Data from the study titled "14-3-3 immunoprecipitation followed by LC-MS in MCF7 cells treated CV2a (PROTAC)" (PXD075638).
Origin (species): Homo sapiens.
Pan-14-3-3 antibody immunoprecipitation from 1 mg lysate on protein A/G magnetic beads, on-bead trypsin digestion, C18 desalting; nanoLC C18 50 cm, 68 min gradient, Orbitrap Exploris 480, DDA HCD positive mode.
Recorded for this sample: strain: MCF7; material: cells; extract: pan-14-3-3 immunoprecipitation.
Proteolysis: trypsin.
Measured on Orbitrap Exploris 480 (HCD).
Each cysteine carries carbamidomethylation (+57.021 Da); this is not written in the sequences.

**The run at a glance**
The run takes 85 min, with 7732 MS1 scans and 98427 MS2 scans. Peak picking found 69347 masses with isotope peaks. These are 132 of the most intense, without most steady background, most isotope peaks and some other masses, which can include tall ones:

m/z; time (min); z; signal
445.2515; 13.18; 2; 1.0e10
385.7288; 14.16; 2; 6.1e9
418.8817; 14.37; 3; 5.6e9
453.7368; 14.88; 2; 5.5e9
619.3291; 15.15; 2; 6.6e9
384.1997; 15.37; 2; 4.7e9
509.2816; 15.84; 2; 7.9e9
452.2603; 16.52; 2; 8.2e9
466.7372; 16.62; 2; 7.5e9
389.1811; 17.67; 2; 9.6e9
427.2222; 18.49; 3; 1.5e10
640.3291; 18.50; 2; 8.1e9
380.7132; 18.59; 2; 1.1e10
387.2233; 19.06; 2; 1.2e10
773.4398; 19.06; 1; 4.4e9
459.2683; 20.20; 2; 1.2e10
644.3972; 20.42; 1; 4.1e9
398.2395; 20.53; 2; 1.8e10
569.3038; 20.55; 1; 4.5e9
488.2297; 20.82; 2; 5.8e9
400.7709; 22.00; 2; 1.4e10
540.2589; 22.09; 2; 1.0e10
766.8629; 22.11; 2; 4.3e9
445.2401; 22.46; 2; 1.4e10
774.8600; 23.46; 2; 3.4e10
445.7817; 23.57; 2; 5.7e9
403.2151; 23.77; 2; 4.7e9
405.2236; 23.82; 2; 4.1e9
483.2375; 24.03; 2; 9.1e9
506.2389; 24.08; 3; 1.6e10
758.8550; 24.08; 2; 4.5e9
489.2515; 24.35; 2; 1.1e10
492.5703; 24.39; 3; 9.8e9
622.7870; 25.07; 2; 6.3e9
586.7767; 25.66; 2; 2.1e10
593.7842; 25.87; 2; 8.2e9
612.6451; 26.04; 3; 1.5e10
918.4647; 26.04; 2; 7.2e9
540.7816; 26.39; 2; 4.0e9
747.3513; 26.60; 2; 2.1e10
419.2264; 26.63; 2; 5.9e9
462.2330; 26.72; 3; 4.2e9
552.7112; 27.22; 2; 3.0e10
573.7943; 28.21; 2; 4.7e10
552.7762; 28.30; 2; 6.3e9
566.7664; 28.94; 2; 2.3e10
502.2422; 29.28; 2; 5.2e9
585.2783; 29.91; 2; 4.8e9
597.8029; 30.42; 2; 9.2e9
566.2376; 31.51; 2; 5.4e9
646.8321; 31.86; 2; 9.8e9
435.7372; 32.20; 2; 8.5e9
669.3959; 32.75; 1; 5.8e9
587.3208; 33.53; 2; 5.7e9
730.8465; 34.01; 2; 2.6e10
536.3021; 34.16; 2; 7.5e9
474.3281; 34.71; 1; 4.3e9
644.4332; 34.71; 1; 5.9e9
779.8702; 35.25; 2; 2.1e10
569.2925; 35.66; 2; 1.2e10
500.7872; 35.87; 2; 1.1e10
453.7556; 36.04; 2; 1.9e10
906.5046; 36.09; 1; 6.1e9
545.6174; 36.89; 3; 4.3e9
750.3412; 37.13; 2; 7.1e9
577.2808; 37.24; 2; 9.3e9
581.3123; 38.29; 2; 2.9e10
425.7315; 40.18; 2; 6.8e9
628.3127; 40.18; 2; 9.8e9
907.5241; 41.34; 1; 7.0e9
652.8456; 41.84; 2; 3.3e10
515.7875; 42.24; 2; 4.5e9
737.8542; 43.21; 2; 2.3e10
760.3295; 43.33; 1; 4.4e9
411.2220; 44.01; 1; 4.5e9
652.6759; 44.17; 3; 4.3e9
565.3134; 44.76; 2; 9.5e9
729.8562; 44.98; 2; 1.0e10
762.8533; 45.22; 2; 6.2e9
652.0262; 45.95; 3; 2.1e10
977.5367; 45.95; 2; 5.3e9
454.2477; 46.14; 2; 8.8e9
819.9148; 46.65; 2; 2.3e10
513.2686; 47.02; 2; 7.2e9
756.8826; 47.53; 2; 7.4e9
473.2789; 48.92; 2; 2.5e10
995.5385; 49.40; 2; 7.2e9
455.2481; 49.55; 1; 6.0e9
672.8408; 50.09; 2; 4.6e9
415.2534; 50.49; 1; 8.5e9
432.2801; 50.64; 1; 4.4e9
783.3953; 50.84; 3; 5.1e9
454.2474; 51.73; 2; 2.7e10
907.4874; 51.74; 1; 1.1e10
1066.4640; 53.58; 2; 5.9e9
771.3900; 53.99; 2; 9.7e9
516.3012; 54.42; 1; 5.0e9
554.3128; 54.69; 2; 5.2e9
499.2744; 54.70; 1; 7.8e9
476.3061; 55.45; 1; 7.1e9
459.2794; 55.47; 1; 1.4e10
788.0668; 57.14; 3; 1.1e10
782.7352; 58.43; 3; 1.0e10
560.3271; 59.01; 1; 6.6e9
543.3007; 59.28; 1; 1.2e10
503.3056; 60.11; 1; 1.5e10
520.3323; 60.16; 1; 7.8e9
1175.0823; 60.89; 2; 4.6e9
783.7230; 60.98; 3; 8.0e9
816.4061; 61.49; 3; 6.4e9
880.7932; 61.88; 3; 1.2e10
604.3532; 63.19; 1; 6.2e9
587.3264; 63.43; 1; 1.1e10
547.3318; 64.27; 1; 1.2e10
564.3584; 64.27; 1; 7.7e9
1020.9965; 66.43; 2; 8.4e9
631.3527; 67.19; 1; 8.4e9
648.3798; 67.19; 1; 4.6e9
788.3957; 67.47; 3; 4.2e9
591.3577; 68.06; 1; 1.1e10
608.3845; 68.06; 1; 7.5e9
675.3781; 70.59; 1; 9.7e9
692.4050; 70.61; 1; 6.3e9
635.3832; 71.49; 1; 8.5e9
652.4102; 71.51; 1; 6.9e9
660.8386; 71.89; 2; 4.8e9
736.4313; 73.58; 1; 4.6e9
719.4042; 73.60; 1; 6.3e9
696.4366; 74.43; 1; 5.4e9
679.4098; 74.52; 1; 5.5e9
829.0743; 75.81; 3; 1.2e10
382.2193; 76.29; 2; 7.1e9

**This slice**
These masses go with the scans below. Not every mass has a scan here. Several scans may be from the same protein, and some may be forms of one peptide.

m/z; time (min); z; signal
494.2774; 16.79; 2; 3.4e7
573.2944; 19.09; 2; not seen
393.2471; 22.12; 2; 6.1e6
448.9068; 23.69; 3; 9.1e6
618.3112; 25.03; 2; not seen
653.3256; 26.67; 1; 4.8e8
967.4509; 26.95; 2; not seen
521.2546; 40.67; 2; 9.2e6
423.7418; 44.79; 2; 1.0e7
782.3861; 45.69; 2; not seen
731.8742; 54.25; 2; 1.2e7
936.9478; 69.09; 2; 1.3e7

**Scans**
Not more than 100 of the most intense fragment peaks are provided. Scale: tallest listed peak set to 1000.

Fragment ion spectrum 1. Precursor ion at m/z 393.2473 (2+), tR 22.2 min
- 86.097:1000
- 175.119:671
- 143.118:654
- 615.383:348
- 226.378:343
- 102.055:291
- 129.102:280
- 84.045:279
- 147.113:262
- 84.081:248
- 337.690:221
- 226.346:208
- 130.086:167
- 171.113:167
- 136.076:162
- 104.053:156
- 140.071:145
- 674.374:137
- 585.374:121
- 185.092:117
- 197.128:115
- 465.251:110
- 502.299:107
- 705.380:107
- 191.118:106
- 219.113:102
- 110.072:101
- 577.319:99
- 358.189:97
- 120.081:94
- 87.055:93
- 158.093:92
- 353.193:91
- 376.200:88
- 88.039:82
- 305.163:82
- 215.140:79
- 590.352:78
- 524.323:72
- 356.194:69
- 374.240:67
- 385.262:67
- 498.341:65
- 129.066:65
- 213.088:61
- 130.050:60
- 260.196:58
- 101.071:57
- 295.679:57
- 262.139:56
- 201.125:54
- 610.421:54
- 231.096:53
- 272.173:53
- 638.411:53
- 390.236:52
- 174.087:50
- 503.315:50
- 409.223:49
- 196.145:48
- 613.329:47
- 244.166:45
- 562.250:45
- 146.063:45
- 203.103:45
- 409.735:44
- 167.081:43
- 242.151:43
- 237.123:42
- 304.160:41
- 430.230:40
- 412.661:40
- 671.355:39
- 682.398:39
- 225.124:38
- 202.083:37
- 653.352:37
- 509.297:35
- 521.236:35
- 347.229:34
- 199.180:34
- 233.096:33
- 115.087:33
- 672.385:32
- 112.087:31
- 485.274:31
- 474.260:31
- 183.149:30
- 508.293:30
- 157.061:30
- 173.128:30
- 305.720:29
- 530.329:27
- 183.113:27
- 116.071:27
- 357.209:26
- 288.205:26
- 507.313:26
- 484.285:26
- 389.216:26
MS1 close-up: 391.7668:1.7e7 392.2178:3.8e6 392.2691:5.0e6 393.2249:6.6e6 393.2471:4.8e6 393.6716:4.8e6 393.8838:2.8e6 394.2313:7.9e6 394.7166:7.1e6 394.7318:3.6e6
Sequence: AVLQNLK
Match confidence: 95%
Alternative assignments: none in contention
Peak labels:
147.113,y1 +K
260.196,y2 +L
374.240,y3 +N
502.299,y4 +Q
615.383,y5 +L
171.113,b2 +AV
129.102,y1-H2O
130.086,y1-NH3
357.209,y3-NH3
484.285,y4-H2O
485.274,y4-NH3
508.293,b5-H2O
143.118,a2
356.194,LQN internal
84.045,immonium Q-NH3
84.081,immonium K-NH3
86.097,immonium L/I
87.055,immonium N
101.071,immonium Q

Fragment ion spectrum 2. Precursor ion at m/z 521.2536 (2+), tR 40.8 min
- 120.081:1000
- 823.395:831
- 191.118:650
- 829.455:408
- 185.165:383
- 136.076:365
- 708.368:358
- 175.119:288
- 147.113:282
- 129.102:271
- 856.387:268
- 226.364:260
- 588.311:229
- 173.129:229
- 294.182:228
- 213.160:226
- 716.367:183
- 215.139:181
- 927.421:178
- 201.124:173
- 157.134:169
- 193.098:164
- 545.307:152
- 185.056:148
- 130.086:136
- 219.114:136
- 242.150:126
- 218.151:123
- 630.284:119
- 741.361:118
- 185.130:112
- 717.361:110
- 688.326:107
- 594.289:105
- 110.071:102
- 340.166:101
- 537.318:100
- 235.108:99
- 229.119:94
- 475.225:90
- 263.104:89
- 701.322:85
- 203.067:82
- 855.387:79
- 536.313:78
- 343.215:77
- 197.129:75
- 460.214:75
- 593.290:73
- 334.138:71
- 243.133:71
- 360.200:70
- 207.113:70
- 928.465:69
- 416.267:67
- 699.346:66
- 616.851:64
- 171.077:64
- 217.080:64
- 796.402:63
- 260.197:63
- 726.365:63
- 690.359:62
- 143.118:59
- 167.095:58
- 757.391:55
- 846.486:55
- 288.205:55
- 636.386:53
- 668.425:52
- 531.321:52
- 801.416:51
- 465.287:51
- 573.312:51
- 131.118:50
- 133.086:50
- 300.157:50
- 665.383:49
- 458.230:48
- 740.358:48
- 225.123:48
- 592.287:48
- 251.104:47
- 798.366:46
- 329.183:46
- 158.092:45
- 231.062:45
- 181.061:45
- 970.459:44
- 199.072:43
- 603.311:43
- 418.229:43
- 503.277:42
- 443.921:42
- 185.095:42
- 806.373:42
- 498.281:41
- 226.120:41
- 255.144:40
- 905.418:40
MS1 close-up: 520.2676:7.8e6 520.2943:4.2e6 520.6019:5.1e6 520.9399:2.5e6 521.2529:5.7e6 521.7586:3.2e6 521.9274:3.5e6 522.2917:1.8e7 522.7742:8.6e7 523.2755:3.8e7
Sequence: AFDYEQLR
Match confidence: 99%
Alternative assignments: none in contention
Peak labels:
175.119,y1 +R
288.205,y2 +L
416.267,y3 +Q
545.307,y4 +E
708.368,y5 +Y
823.395,y6 +D
970.459,y7 +F
219.114,b2 +AF
334.138,b3 +D
158.092,y1-NH3
690.359,y5-H2O
806.373,y6-NH3
191.118,a2
120.081,immonium F
136.076,immonium Y

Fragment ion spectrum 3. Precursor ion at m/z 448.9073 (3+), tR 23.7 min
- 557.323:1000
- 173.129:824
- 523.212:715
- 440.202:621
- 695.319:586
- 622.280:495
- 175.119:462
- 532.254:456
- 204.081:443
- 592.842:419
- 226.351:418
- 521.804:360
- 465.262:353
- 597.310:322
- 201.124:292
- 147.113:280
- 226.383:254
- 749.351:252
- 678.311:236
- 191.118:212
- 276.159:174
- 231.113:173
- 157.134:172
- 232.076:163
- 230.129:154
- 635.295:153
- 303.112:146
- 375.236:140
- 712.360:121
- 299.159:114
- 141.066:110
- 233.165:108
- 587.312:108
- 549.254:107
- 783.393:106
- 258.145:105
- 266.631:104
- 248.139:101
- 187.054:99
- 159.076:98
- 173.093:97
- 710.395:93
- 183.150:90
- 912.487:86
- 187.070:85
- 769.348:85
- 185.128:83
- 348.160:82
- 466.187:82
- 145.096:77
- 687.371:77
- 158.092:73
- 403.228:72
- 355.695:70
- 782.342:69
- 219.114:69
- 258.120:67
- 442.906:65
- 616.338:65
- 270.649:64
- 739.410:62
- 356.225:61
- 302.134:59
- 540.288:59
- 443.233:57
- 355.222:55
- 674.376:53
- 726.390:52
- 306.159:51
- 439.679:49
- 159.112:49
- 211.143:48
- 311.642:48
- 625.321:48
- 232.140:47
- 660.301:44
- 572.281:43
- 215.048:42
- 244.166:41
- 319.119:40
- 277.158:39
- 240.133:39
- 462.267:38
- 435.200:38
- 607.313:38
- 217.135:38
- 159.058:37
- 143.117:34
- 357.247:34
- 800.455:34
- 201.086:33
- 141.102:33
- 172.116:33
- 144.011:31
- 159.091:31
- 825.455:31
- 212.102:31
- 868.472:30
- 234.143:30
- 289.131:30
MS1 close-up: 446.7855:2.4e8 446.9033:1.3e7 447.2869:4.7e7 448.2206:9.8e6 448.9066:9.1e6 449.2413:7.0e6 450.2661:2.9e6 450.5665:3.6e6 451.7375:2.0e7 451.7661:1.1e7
Sequence: CAALSVRPDTVR
Match confidence: 99%
Alternative assignments: none in contention
Peak labels:
175.119,y1 +R
375.236,y3 +TV
587.312,y5 +PD
465.262,y8²⁺ +SVR
521.804,y9²⁺ +L
557.323,y10²⁺ +A
592.842,y11²⁺ +A
232.076,b2 +CA
303.112,b3 +A
158.092,y1-NH3
726.390,y6-NH3
825.455,y7-NH3
912.487,y8-NH3
204.081,a2
442.906,precursor-H2O³⁺
443.233,precursor-NH3³⁺

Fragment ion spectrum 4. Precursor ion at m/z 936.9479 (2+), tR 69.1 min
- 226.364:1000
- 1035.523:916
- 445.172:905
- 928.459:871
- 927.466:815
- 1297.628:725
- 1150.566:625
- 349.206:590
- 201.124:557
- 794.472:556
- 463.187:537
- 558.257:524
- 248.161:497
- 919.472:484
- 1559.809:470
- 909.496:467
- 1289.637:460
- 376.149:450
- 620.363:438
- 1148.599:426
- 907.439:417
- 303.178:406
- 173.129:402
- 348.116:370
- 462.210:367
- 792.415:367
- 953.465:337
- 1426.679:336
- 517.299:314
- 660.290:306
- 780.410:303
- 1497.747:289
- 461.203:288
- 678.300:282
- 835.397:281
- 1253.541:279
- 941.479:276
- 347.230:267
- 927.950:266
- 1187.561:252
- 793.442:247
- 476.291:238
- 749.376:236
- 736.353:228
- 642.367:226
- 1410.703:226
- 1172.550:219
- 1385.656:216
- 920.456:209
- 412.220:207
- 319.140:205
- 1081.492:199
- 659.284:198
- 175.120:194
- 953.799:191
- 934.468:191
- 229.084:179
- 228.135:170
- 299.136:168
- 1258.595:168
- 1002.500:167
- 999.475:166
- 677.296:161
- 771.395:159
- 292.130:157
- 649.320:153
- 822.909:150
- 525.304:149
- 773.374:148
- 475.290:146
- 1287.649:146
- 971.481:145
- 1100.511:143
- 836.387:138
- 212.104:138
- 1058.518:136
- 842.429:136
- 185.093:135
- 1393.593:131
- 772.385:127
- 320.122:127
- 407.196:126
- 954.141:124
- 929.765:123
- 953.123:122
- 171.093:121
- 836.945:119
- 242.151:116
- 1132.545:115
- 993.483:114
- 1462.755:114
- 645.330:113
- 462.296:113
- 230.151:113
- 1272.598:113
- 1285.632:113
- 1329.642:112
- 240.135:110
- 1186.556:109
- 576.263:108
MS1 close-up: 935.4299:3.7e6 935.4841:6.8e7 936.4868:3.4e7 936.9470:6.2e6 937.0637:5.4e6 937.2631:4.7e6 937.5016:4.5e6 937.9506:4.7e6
Sequence: [Formyl]-EAFSLFDKDGDGTITTK
Match confidence: 90%
Alternative assignments: none in contention
Peak labels:
248.161,y2 +TK
349.206,y3 +T
462.296,y4 +I
620.363,y6 +GT
792.415,y8 +GD
907.439,y9 +D
1035.523,y10 +K
1150.566,y11 +D
1297.628,y12 +F
649.320,y12²⁺
1410.703,y13 +L
1497.747,y14 +S
749.376,y14²⁺
822.909,y15²⁺ +F
229.084,b2 +[Formyl]-EA
376.149,b3 +F
463.187,b4 +S
576.263,b5 +L
1081.492,b9
1253.541,b11 +GD
230.151,y2-H2O
1132.545,y11-H2O
445.172,b4-H2O
558.257,b5-H2O
1393.593,b13-H2O
927.950,precursor-H2O²⁺

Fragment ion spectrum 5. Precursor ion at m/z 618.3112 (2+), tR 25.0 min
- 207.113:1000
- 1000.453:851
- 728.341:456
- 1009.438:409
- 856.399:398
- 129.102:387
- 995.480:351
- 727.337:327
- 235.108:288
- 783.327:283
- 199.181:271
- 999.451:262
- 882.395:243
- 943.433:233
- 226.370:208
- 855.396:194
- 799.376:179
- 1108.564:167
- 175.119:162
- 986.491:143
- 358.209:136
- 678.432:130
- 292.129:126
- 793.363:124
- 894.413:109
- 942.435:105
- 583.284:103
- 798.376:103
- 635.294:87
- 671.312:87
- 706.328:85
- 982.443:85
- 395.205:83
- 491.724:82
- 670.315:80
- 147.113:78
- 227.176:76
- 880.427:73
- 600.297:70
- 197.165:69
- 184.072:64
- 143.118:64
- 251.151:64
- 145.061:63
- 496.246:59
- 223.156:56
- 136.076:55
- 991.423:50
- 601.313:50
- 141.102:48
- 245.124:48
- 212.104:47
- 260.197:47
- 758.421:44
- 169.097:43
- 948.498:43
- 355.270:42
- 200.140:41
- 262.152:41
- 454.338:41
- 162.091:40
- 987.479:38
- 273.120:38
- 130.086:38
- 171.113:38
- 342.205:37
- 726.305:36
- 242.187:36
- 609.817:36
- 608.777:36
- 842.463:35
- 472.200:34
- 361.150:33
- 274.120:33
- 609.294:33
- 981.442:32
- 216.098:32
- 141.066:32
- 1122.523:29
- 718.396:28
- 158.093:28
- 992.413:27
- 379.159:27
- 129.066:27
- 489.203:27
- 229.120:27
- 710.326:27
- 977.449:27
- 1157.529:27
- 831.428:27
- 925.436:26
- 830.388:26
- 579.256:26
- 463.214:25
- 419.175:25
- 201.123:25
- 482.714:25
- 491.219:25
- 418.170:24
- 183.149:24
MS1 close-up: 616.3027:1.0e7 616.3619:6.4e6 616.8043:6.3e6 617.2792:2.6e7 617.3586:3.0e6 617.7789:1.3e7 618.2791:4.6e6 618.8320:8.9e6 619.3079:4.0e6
Sequence: LIDTSASMNQR
Match confidence: 90%
Alternative assignments: none in contention
Peak labels:
175.119,y1 +R
635.294,y5
706.328,y6 +A
793.363,y7 +S
894.413,y8 +T
1009.438,y9 +D
1122.523,y10 +I
227.176,b2 +LI
342.205,b3 +D
601.313,b6 +TSA
158.093,y1-NH3
991.423,y9-H2O
992.413,y9-NH3
199.181,a2
609.294,precursor-H2O²⁺

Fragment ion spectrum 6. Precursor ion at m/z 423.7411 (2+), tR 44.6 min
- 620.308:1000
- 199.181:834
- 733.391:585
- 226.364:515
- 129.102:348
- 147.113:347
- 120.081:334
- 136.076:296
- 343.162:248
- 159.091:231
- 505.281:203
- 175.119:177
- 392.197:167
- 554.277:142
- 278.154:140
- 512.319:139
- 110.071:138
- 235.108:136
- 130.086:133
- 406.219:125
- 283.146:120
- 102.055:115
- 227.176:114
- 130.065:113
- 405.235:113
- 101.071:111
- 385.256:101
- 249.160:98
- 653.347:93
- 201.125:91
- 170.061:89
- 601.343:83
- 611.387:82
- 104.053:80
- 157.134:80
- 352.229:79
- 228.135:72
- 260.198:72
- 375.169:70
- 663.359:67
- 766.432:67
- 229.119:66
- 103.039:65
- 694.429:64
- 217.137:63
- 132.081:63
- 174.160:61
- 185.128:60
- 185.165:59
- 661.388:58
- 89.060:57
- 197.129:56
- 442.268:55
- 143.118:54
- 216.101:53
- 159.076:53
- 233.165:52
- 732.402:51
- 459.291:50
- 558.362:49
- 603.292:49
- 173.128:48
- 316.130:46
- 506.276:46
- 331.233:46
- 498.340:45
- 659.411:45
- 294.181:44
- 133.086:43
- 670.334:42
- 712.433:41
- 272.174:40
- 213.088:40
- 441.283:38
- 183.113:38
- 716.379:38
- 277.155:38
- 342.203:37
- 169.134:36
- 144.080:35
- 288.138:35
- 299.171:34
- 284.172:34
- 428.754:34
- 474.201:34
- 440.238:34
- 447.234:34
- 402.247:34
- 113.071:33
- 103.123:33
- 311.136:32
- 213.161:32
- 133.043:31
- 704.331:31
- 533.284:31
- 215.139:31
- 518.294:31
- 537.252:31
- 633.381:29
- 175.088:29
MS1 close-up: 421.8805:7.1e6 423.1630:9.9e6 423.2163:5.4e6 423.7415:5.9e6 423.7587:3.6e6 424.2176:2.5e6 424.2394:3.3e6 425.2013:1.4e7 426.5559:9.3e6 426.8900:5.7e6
Sequence: LLDLNMK
Match confidence: 99%
Alternative assignments: none in contention
Peak labels:
147.113,y1 +K
278.154,y2 +M
392.197,y3 +N
505.281,y4 +L
620.308,y5 +D
733.391,y6 +L
227.176,b2 +LL
342.203,b3 +D
129.102,y1-H2O
130.086,y1-NH3
375.169,y3-NH3
199.181,a2
343.162,DLN internal
474.201,DLNM internal
104.053,immonium M
Probable co-eluting peptide: LRLEVTVQALK, 3+, precursor 423.93. Ions: y2 260.198, y3 331.233, y4 459.291, b4 512.319, y5 558.362, b5 611.387, y6 659.411, b6 712.433

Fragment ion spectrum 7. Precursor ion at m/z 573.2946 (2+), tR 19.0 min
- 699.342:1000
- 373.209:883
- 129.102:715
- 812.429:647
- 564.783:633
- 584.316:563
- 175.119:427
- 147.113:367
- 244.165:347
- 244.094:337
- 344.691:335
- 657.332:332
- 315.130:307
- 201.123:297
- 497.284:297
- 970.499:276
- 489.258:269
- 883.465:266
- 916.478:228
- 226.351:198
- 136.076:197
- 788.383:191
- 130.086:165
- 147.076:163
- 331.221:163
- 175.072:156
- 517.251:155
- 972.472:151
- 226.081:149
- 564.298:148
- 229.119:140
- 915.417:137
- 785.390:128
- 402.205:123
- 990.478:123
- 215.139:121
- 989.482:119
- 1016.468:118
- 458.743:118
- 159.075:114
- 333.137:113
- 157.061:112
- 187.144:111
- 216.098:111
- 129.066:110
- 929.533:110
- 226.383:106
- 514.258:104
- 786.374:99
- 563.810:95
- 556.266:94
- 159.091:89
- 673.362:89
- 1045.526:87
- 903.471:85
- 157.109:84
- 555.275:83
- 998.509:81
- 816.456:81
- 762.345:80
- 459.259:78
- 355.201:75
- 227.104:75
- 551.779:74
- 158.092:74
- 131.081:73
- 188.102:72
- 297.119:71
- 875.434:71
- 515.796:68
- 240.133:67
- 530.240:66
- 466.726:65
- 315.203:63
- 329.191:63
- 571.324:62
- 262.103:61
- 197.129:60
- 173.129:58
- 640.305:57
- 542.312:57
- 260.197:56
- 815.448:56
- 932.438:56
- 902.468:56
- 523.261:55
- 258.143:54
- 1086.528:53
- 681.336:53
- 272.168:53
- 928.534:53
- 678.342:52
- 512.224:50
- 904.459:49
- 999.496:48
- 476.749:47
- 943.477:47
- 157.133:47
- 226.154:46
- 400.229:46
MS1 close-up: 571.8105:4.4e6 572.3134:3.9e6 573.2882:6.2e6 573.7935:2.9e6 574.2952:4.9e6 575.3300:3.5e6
Sequence: RNLSADQWR
Match confidence: 99%
Alternative assignments: none in contention
Peak labels:
175.119,y1 +R
489.258,y3 +QW
875.434,y7
989.482,y8 +N
657.332,b6
785.390,b7 +Q
157.109,y1-H2O
158.092,y1-NH3
640.305,b6-NH3
564.783,precursor-NH3²⁺
159.091,immonium W
990.478,y8 isotope

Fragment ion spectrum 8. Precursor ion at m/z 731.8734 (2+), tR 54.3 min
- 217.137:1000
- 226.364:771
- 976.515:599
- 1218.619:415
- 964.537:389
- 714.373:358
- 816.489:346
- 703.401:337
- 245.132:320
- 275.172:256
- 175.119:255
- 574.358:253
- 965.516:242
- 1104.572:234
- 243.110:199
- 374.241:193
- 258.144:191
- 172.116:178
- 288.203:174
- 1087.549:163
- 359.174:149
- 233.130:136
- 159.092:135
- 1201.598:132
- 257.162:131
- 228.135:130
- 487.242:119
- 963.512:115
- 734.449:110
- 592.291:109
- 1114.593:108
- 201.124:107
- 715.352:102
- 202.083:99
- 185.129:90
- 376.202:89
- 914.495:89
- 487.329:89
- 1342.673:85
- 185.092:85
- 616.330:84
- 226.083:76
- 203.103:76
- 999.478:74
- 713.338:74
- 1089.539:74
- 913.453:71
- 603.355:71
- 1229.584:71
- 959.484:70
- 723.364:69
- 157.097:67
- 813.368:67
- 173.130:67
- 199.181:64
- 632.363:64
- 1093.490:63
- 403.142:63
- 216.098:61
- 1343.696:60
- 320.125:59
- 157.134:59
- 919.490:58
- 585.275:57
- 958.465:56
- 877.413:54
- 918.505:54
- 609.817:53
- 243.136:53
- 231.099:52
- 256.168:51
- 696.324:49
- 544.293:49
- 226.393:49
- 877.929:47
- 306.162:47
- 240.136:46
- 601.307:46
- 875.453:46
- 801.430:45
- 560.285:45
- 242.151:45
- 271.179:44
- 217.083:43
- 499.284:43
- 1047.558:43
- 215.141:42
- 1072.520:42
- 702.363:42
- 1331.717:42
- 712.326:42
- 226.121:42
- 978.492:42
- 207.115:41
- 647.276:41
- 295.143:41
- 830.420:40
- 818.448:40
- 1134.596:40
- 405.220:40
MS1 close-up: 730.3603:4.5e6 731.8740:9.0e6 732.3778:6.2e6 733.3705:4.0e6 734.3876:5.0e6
Sequence: MLNQCLESLVQK
Match confidence: 99%
Alternative assignments: none in contention
Peak labels:
275.172,y2 +QK
374.241,y3 +V
487.329,y4 +L
574.358,y5 +S
703.401,y6 +E
816.489,y7 +L
976.515,y8 +C
1104.572,y9 +Q
1218.619,y10 +N
609.817,y10²⁺
1331.717,y11 +L
245.132,b2 +ML
359.174,b3 +N
487.242,b4 +Q
647.276,b5 +C
257.162,y2-H2O
258.144,y2-NH3
959.484,y8-NH3
1087.549,y9-NH3
1201.598,y10-NH3
601.307,y10-NH3²⁺
217.137,a2
723.364,precursor-NH3²⁺
173.130,SL-CO internal
201.124,SL internal
215.141,LE-CO internal
217.083,ES internal
228.135,LN internal
243.110,NQ internal
243.136,LE internal
403.142,NQC internal

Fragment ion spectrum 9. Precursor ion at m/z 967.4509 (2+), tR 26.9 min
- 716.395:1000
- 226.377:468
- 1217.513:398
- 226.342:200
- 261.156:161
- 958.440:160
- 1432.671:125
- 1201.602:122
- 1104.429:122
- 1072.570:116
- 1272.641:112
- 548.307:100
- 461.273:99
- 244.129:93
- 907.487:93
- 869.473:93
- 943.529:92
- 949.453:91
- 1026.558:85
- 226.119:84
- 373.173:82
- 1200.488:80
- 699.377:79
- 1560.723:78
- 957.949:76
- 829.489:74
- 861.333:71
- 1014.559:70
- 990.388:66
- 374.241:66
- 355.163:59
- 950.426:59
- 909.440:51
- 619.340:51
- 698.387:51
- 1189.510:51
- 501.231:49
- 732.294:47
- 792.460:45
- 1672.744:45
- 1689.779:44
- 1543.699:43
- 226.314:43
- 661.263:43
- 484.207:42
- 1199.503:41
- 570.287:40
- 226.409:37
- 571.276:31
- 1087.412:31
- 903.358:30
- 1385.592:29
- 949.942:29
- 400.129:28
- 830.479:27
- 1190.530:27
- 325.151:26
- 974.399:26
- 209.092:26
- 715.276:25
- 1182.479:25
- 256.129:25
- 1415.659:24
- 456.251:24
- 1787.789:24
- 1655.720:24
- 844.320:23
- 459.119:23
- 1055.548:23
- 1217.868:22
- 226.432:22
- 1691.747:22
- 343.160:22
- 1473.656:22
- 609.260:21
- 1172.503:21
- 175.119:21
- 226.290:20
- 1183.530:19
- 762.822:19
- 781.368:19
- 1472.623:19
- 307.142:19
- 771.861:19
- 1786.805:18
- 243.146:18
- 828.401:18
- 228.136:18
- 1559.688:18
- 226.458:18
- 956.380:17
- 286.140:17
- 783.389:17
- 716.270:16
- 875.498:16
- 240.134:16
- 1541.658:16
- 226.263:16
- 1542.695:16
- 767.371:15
Sequence: DKEQCAEENIPASSLNK selected as M+1
Match confidence: 99%
Alternative assignments: none in contention
Peak labels:
261.156,y2 +NK
374.241,y3 +L
461.273,y4 +S
548.307,y5 +S
619.340,y6 +A
716.395,y7 +P
829.489,y8 +I
943.529,y9 +N
1072.570,y10 +E
1201.602,y11 +E
1272.641,y12 +A
1432.671,y13 +C
1560.723,y14 +Q
1689.779,y15 +E
909.440,y16²⁺ +K
244.129,b2 +DK
373.173,b3 +E
501.231,b4 +Q
661.263,b5 +C
732.294,b6 +A
861.333,b7 +E
990.388,b8 +E
1104.429,b9 +N
1217.513,b10 +I
609.260,b10²⁺
1385.592,b12 +PA
1472.623,b13 +S
1559.688,b14 +S
1672.744,b15 +L
1786.805,b16 +N
243.146,y2-H2O
698.387,y7-H2O
699.377,y7-NH3
1055.548,y10-NH3
1415.659,y13-NH3
1542.695,y14-H2O
1543.699,y14-NH3
771.861,y14-H2O²⁺
226.119,b2-H2O
355.163,b3-H2O
484.207,b4-NH3
715.276,b6-NH3
844.320,b7-NH3
1087.412,b9-NH3
1199.503,b10-H2O
1200.488,b10-NH3
1541.658,b14-H2O
1655.720,b15-NH3
1189.510,a10
957.949,precursor-H2O²⁺
958.440,precursor-NH3²⁺
228.136,NI internal
256.129,PAS internal
343.160,PASS internal
570.287,PASSLN internal

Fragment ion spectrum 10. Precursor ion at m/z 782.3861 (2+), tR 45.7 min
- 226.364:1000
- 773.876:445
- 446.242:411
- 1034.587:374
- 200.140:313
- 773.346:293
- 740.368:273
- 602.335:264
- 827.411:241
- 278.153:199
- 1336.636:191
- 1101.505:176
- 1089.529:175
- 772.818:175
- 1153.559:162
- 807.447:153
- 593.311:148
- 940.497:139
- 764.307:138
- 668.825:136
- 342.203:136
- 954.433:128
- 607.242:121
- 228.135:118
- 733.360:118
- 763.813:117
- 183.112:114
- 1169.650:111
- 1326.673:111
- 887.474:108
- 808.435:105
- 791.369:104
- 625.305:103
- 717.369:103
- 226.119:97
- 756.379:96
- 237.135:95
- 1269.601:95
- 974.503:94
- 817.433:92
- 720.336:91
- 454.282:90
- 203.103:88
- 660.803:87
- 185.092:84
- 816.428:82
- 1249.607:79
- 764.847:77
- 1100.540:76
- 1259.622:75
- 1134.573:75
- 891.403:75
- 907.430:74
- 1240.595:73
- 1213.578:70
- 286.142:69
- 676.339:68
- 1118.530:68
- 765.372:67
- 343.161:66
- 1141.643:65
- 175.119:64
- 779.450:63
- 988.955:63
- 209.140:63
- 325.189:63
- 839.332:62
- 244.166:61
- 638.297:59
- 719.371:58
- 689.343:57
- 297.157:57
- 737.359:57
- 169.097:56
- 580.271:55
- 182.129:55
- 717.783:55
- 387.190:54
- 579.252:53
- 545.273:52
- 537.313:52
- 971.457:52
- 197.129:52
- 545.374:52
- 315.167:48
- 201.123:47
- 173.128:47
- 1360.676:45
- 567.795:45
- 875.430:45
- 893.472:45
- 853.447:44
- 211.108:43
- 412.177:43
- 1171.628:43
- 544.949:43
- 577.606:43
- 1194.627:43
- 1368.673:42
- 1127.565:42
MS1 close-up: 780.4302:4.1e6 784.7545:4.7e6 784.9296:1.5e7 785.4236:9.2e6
Sequence: QVSN[Deamidated]GHIAYFPAMK
Match confidence: 99%
Alternative assignments: none in contention
Peak labels:
278.153,y2 +MK
446.242,y4 +PA
593.311,y5 +F
756.379,y6 +Y
827.411,y7 +A
940.497,y8 +I
1134.573,y10 +GH
567.795,y10²⁺
1249.607,y11 +N[Deamidated]
625.305,y11²⁺
1336.636,y12 +S
668.825,y12²⁺
228.135,b2 +QV
315.167,b3 +S
737.359,b7
971.457,b9 +AY
1118.530,b10 +F
211.108,b2-NH3
297.157,b3-H2O
412.177,b4-H2O
607.242,b6-NH3
720.336,b7-NH3
791.369,b8-NH3
954.433,b9-NH3
1101.505,b10-NH3
1269.601,b12-NH3
200.140,a2
773.876,precursor-NH3²⁺

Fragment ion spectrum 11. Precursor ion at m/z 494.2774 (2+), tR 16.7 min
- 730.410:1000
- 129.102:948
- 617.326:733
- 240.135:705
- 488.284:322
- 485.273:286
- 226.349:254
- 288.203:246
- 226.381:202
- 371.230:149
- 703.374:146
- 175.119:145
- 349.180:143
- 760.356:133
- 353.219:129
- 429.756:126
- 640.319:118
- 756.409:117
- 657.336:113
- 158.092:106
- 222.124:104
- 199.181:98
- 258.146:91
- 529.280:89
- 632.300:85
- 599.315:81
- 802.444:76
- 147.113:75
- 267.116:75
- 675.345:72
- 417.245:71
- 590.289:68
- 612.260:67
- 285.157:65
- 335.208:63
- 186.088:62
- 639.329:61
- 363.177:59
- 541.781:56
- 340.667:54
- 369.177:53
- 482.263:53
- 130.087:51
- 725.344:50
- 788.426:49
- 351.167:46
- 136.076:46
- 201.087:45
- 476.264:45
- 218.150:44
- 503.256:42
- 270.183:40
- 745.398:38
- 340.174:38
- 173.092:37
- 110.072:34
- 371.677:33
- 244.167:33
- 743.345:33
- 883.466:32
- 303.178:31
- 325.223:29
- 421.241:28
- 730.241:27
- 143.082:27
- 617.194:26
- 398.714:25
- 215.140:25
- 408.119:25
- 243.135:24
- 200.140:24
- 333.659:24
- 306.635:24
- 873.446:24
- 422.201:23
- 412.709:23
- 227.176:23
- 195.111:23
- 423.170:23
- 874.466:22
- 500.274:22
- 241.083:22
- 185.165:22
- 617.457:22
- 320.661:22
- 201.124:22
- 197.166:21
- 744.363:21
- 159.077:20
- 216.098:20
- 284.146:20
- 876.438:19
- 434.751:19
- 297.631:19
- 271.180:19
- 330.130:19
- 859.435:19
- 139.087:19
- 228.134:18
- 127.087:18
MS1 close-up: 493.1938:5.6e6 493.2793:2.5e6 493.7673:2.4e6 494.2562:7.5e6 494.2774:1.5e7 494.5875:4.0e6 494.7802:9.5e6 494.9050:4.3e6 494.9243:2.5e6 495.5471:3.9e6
Sequence: KELEEIAR
Match confidence: 55%
Alternative assignments: EKLEEIAR [40%]
These differ by one swap of neighbours.
Peak labels (top candidate):
175.119,y1 +R
488.284,y4 +EIA
617.326,y5 +E
730.410,y6 +L
258.146,b2 +KE
371.230,b3 +L
500.274,b4 +E
158.092,y1-NH3
599.315,y5-H2O
240.135,b2-H2O
353.219,b3-H2O
482.263,b4-H2O
485.273,precursor-H2O²⁺
215.140,EL-CO internal
243.135,EL internal

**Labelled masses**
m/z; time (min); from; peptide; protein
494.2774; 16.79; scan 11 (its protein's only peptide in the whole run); KELEEIAR (uncertain); CYB5R2, if the peptide is right (rests on one peptide)
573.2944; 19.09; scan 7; RNLSADQWR; NCKAP1
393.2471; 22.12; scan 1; AVLQNLK; PTPN23
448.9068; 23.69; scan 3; CAALSVRPDTVR; PTPN23
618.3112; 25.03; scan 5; LIDTSASMNQR; INTS6 (or a close relative)
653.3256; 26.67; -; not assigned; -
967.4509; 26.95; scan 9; DKEQCAEENIPASSLNK selected as M+1; INTS6
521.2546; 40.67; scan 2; AFDYEQLR; PCDHGB5
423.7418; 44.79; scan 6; LLDLNMK; INTS6 (or a close relative)
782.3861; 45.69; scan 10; QVSN[Deamidated]GHIAYFPAMK; NCKAP1
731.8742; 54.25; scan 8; MLNQCLESLVQK; INTS6 (or a close relative)
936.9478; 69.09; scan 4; [Formyl]-EAFSLFDKDGDGTITTK; CALM1

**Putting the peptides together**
- Scans 1 and 3: 2 peptides of Tyrosine-protein phosphatase non-receptor type 23 (PTPN23, Q9H3S7). These scans cover residues 425-436 and 551-557 of its 1636 residues.
- Scans 5, 6, 8 and 9: 4 peptides of Integrator complex subunit 6 (INTS6, Q9UL03). These scans cover residues 7-17, 215-226, 516-522 and 779-795 of its 887 residues. 3 of the peptides could also come from a close relative.
- Scans 7 and 10: 2 peptides of Nck-associated protein 1 (NCKAP1, Q9Y2A7). These scans cover residues 217-225 and 799-812 of its 1128 residues.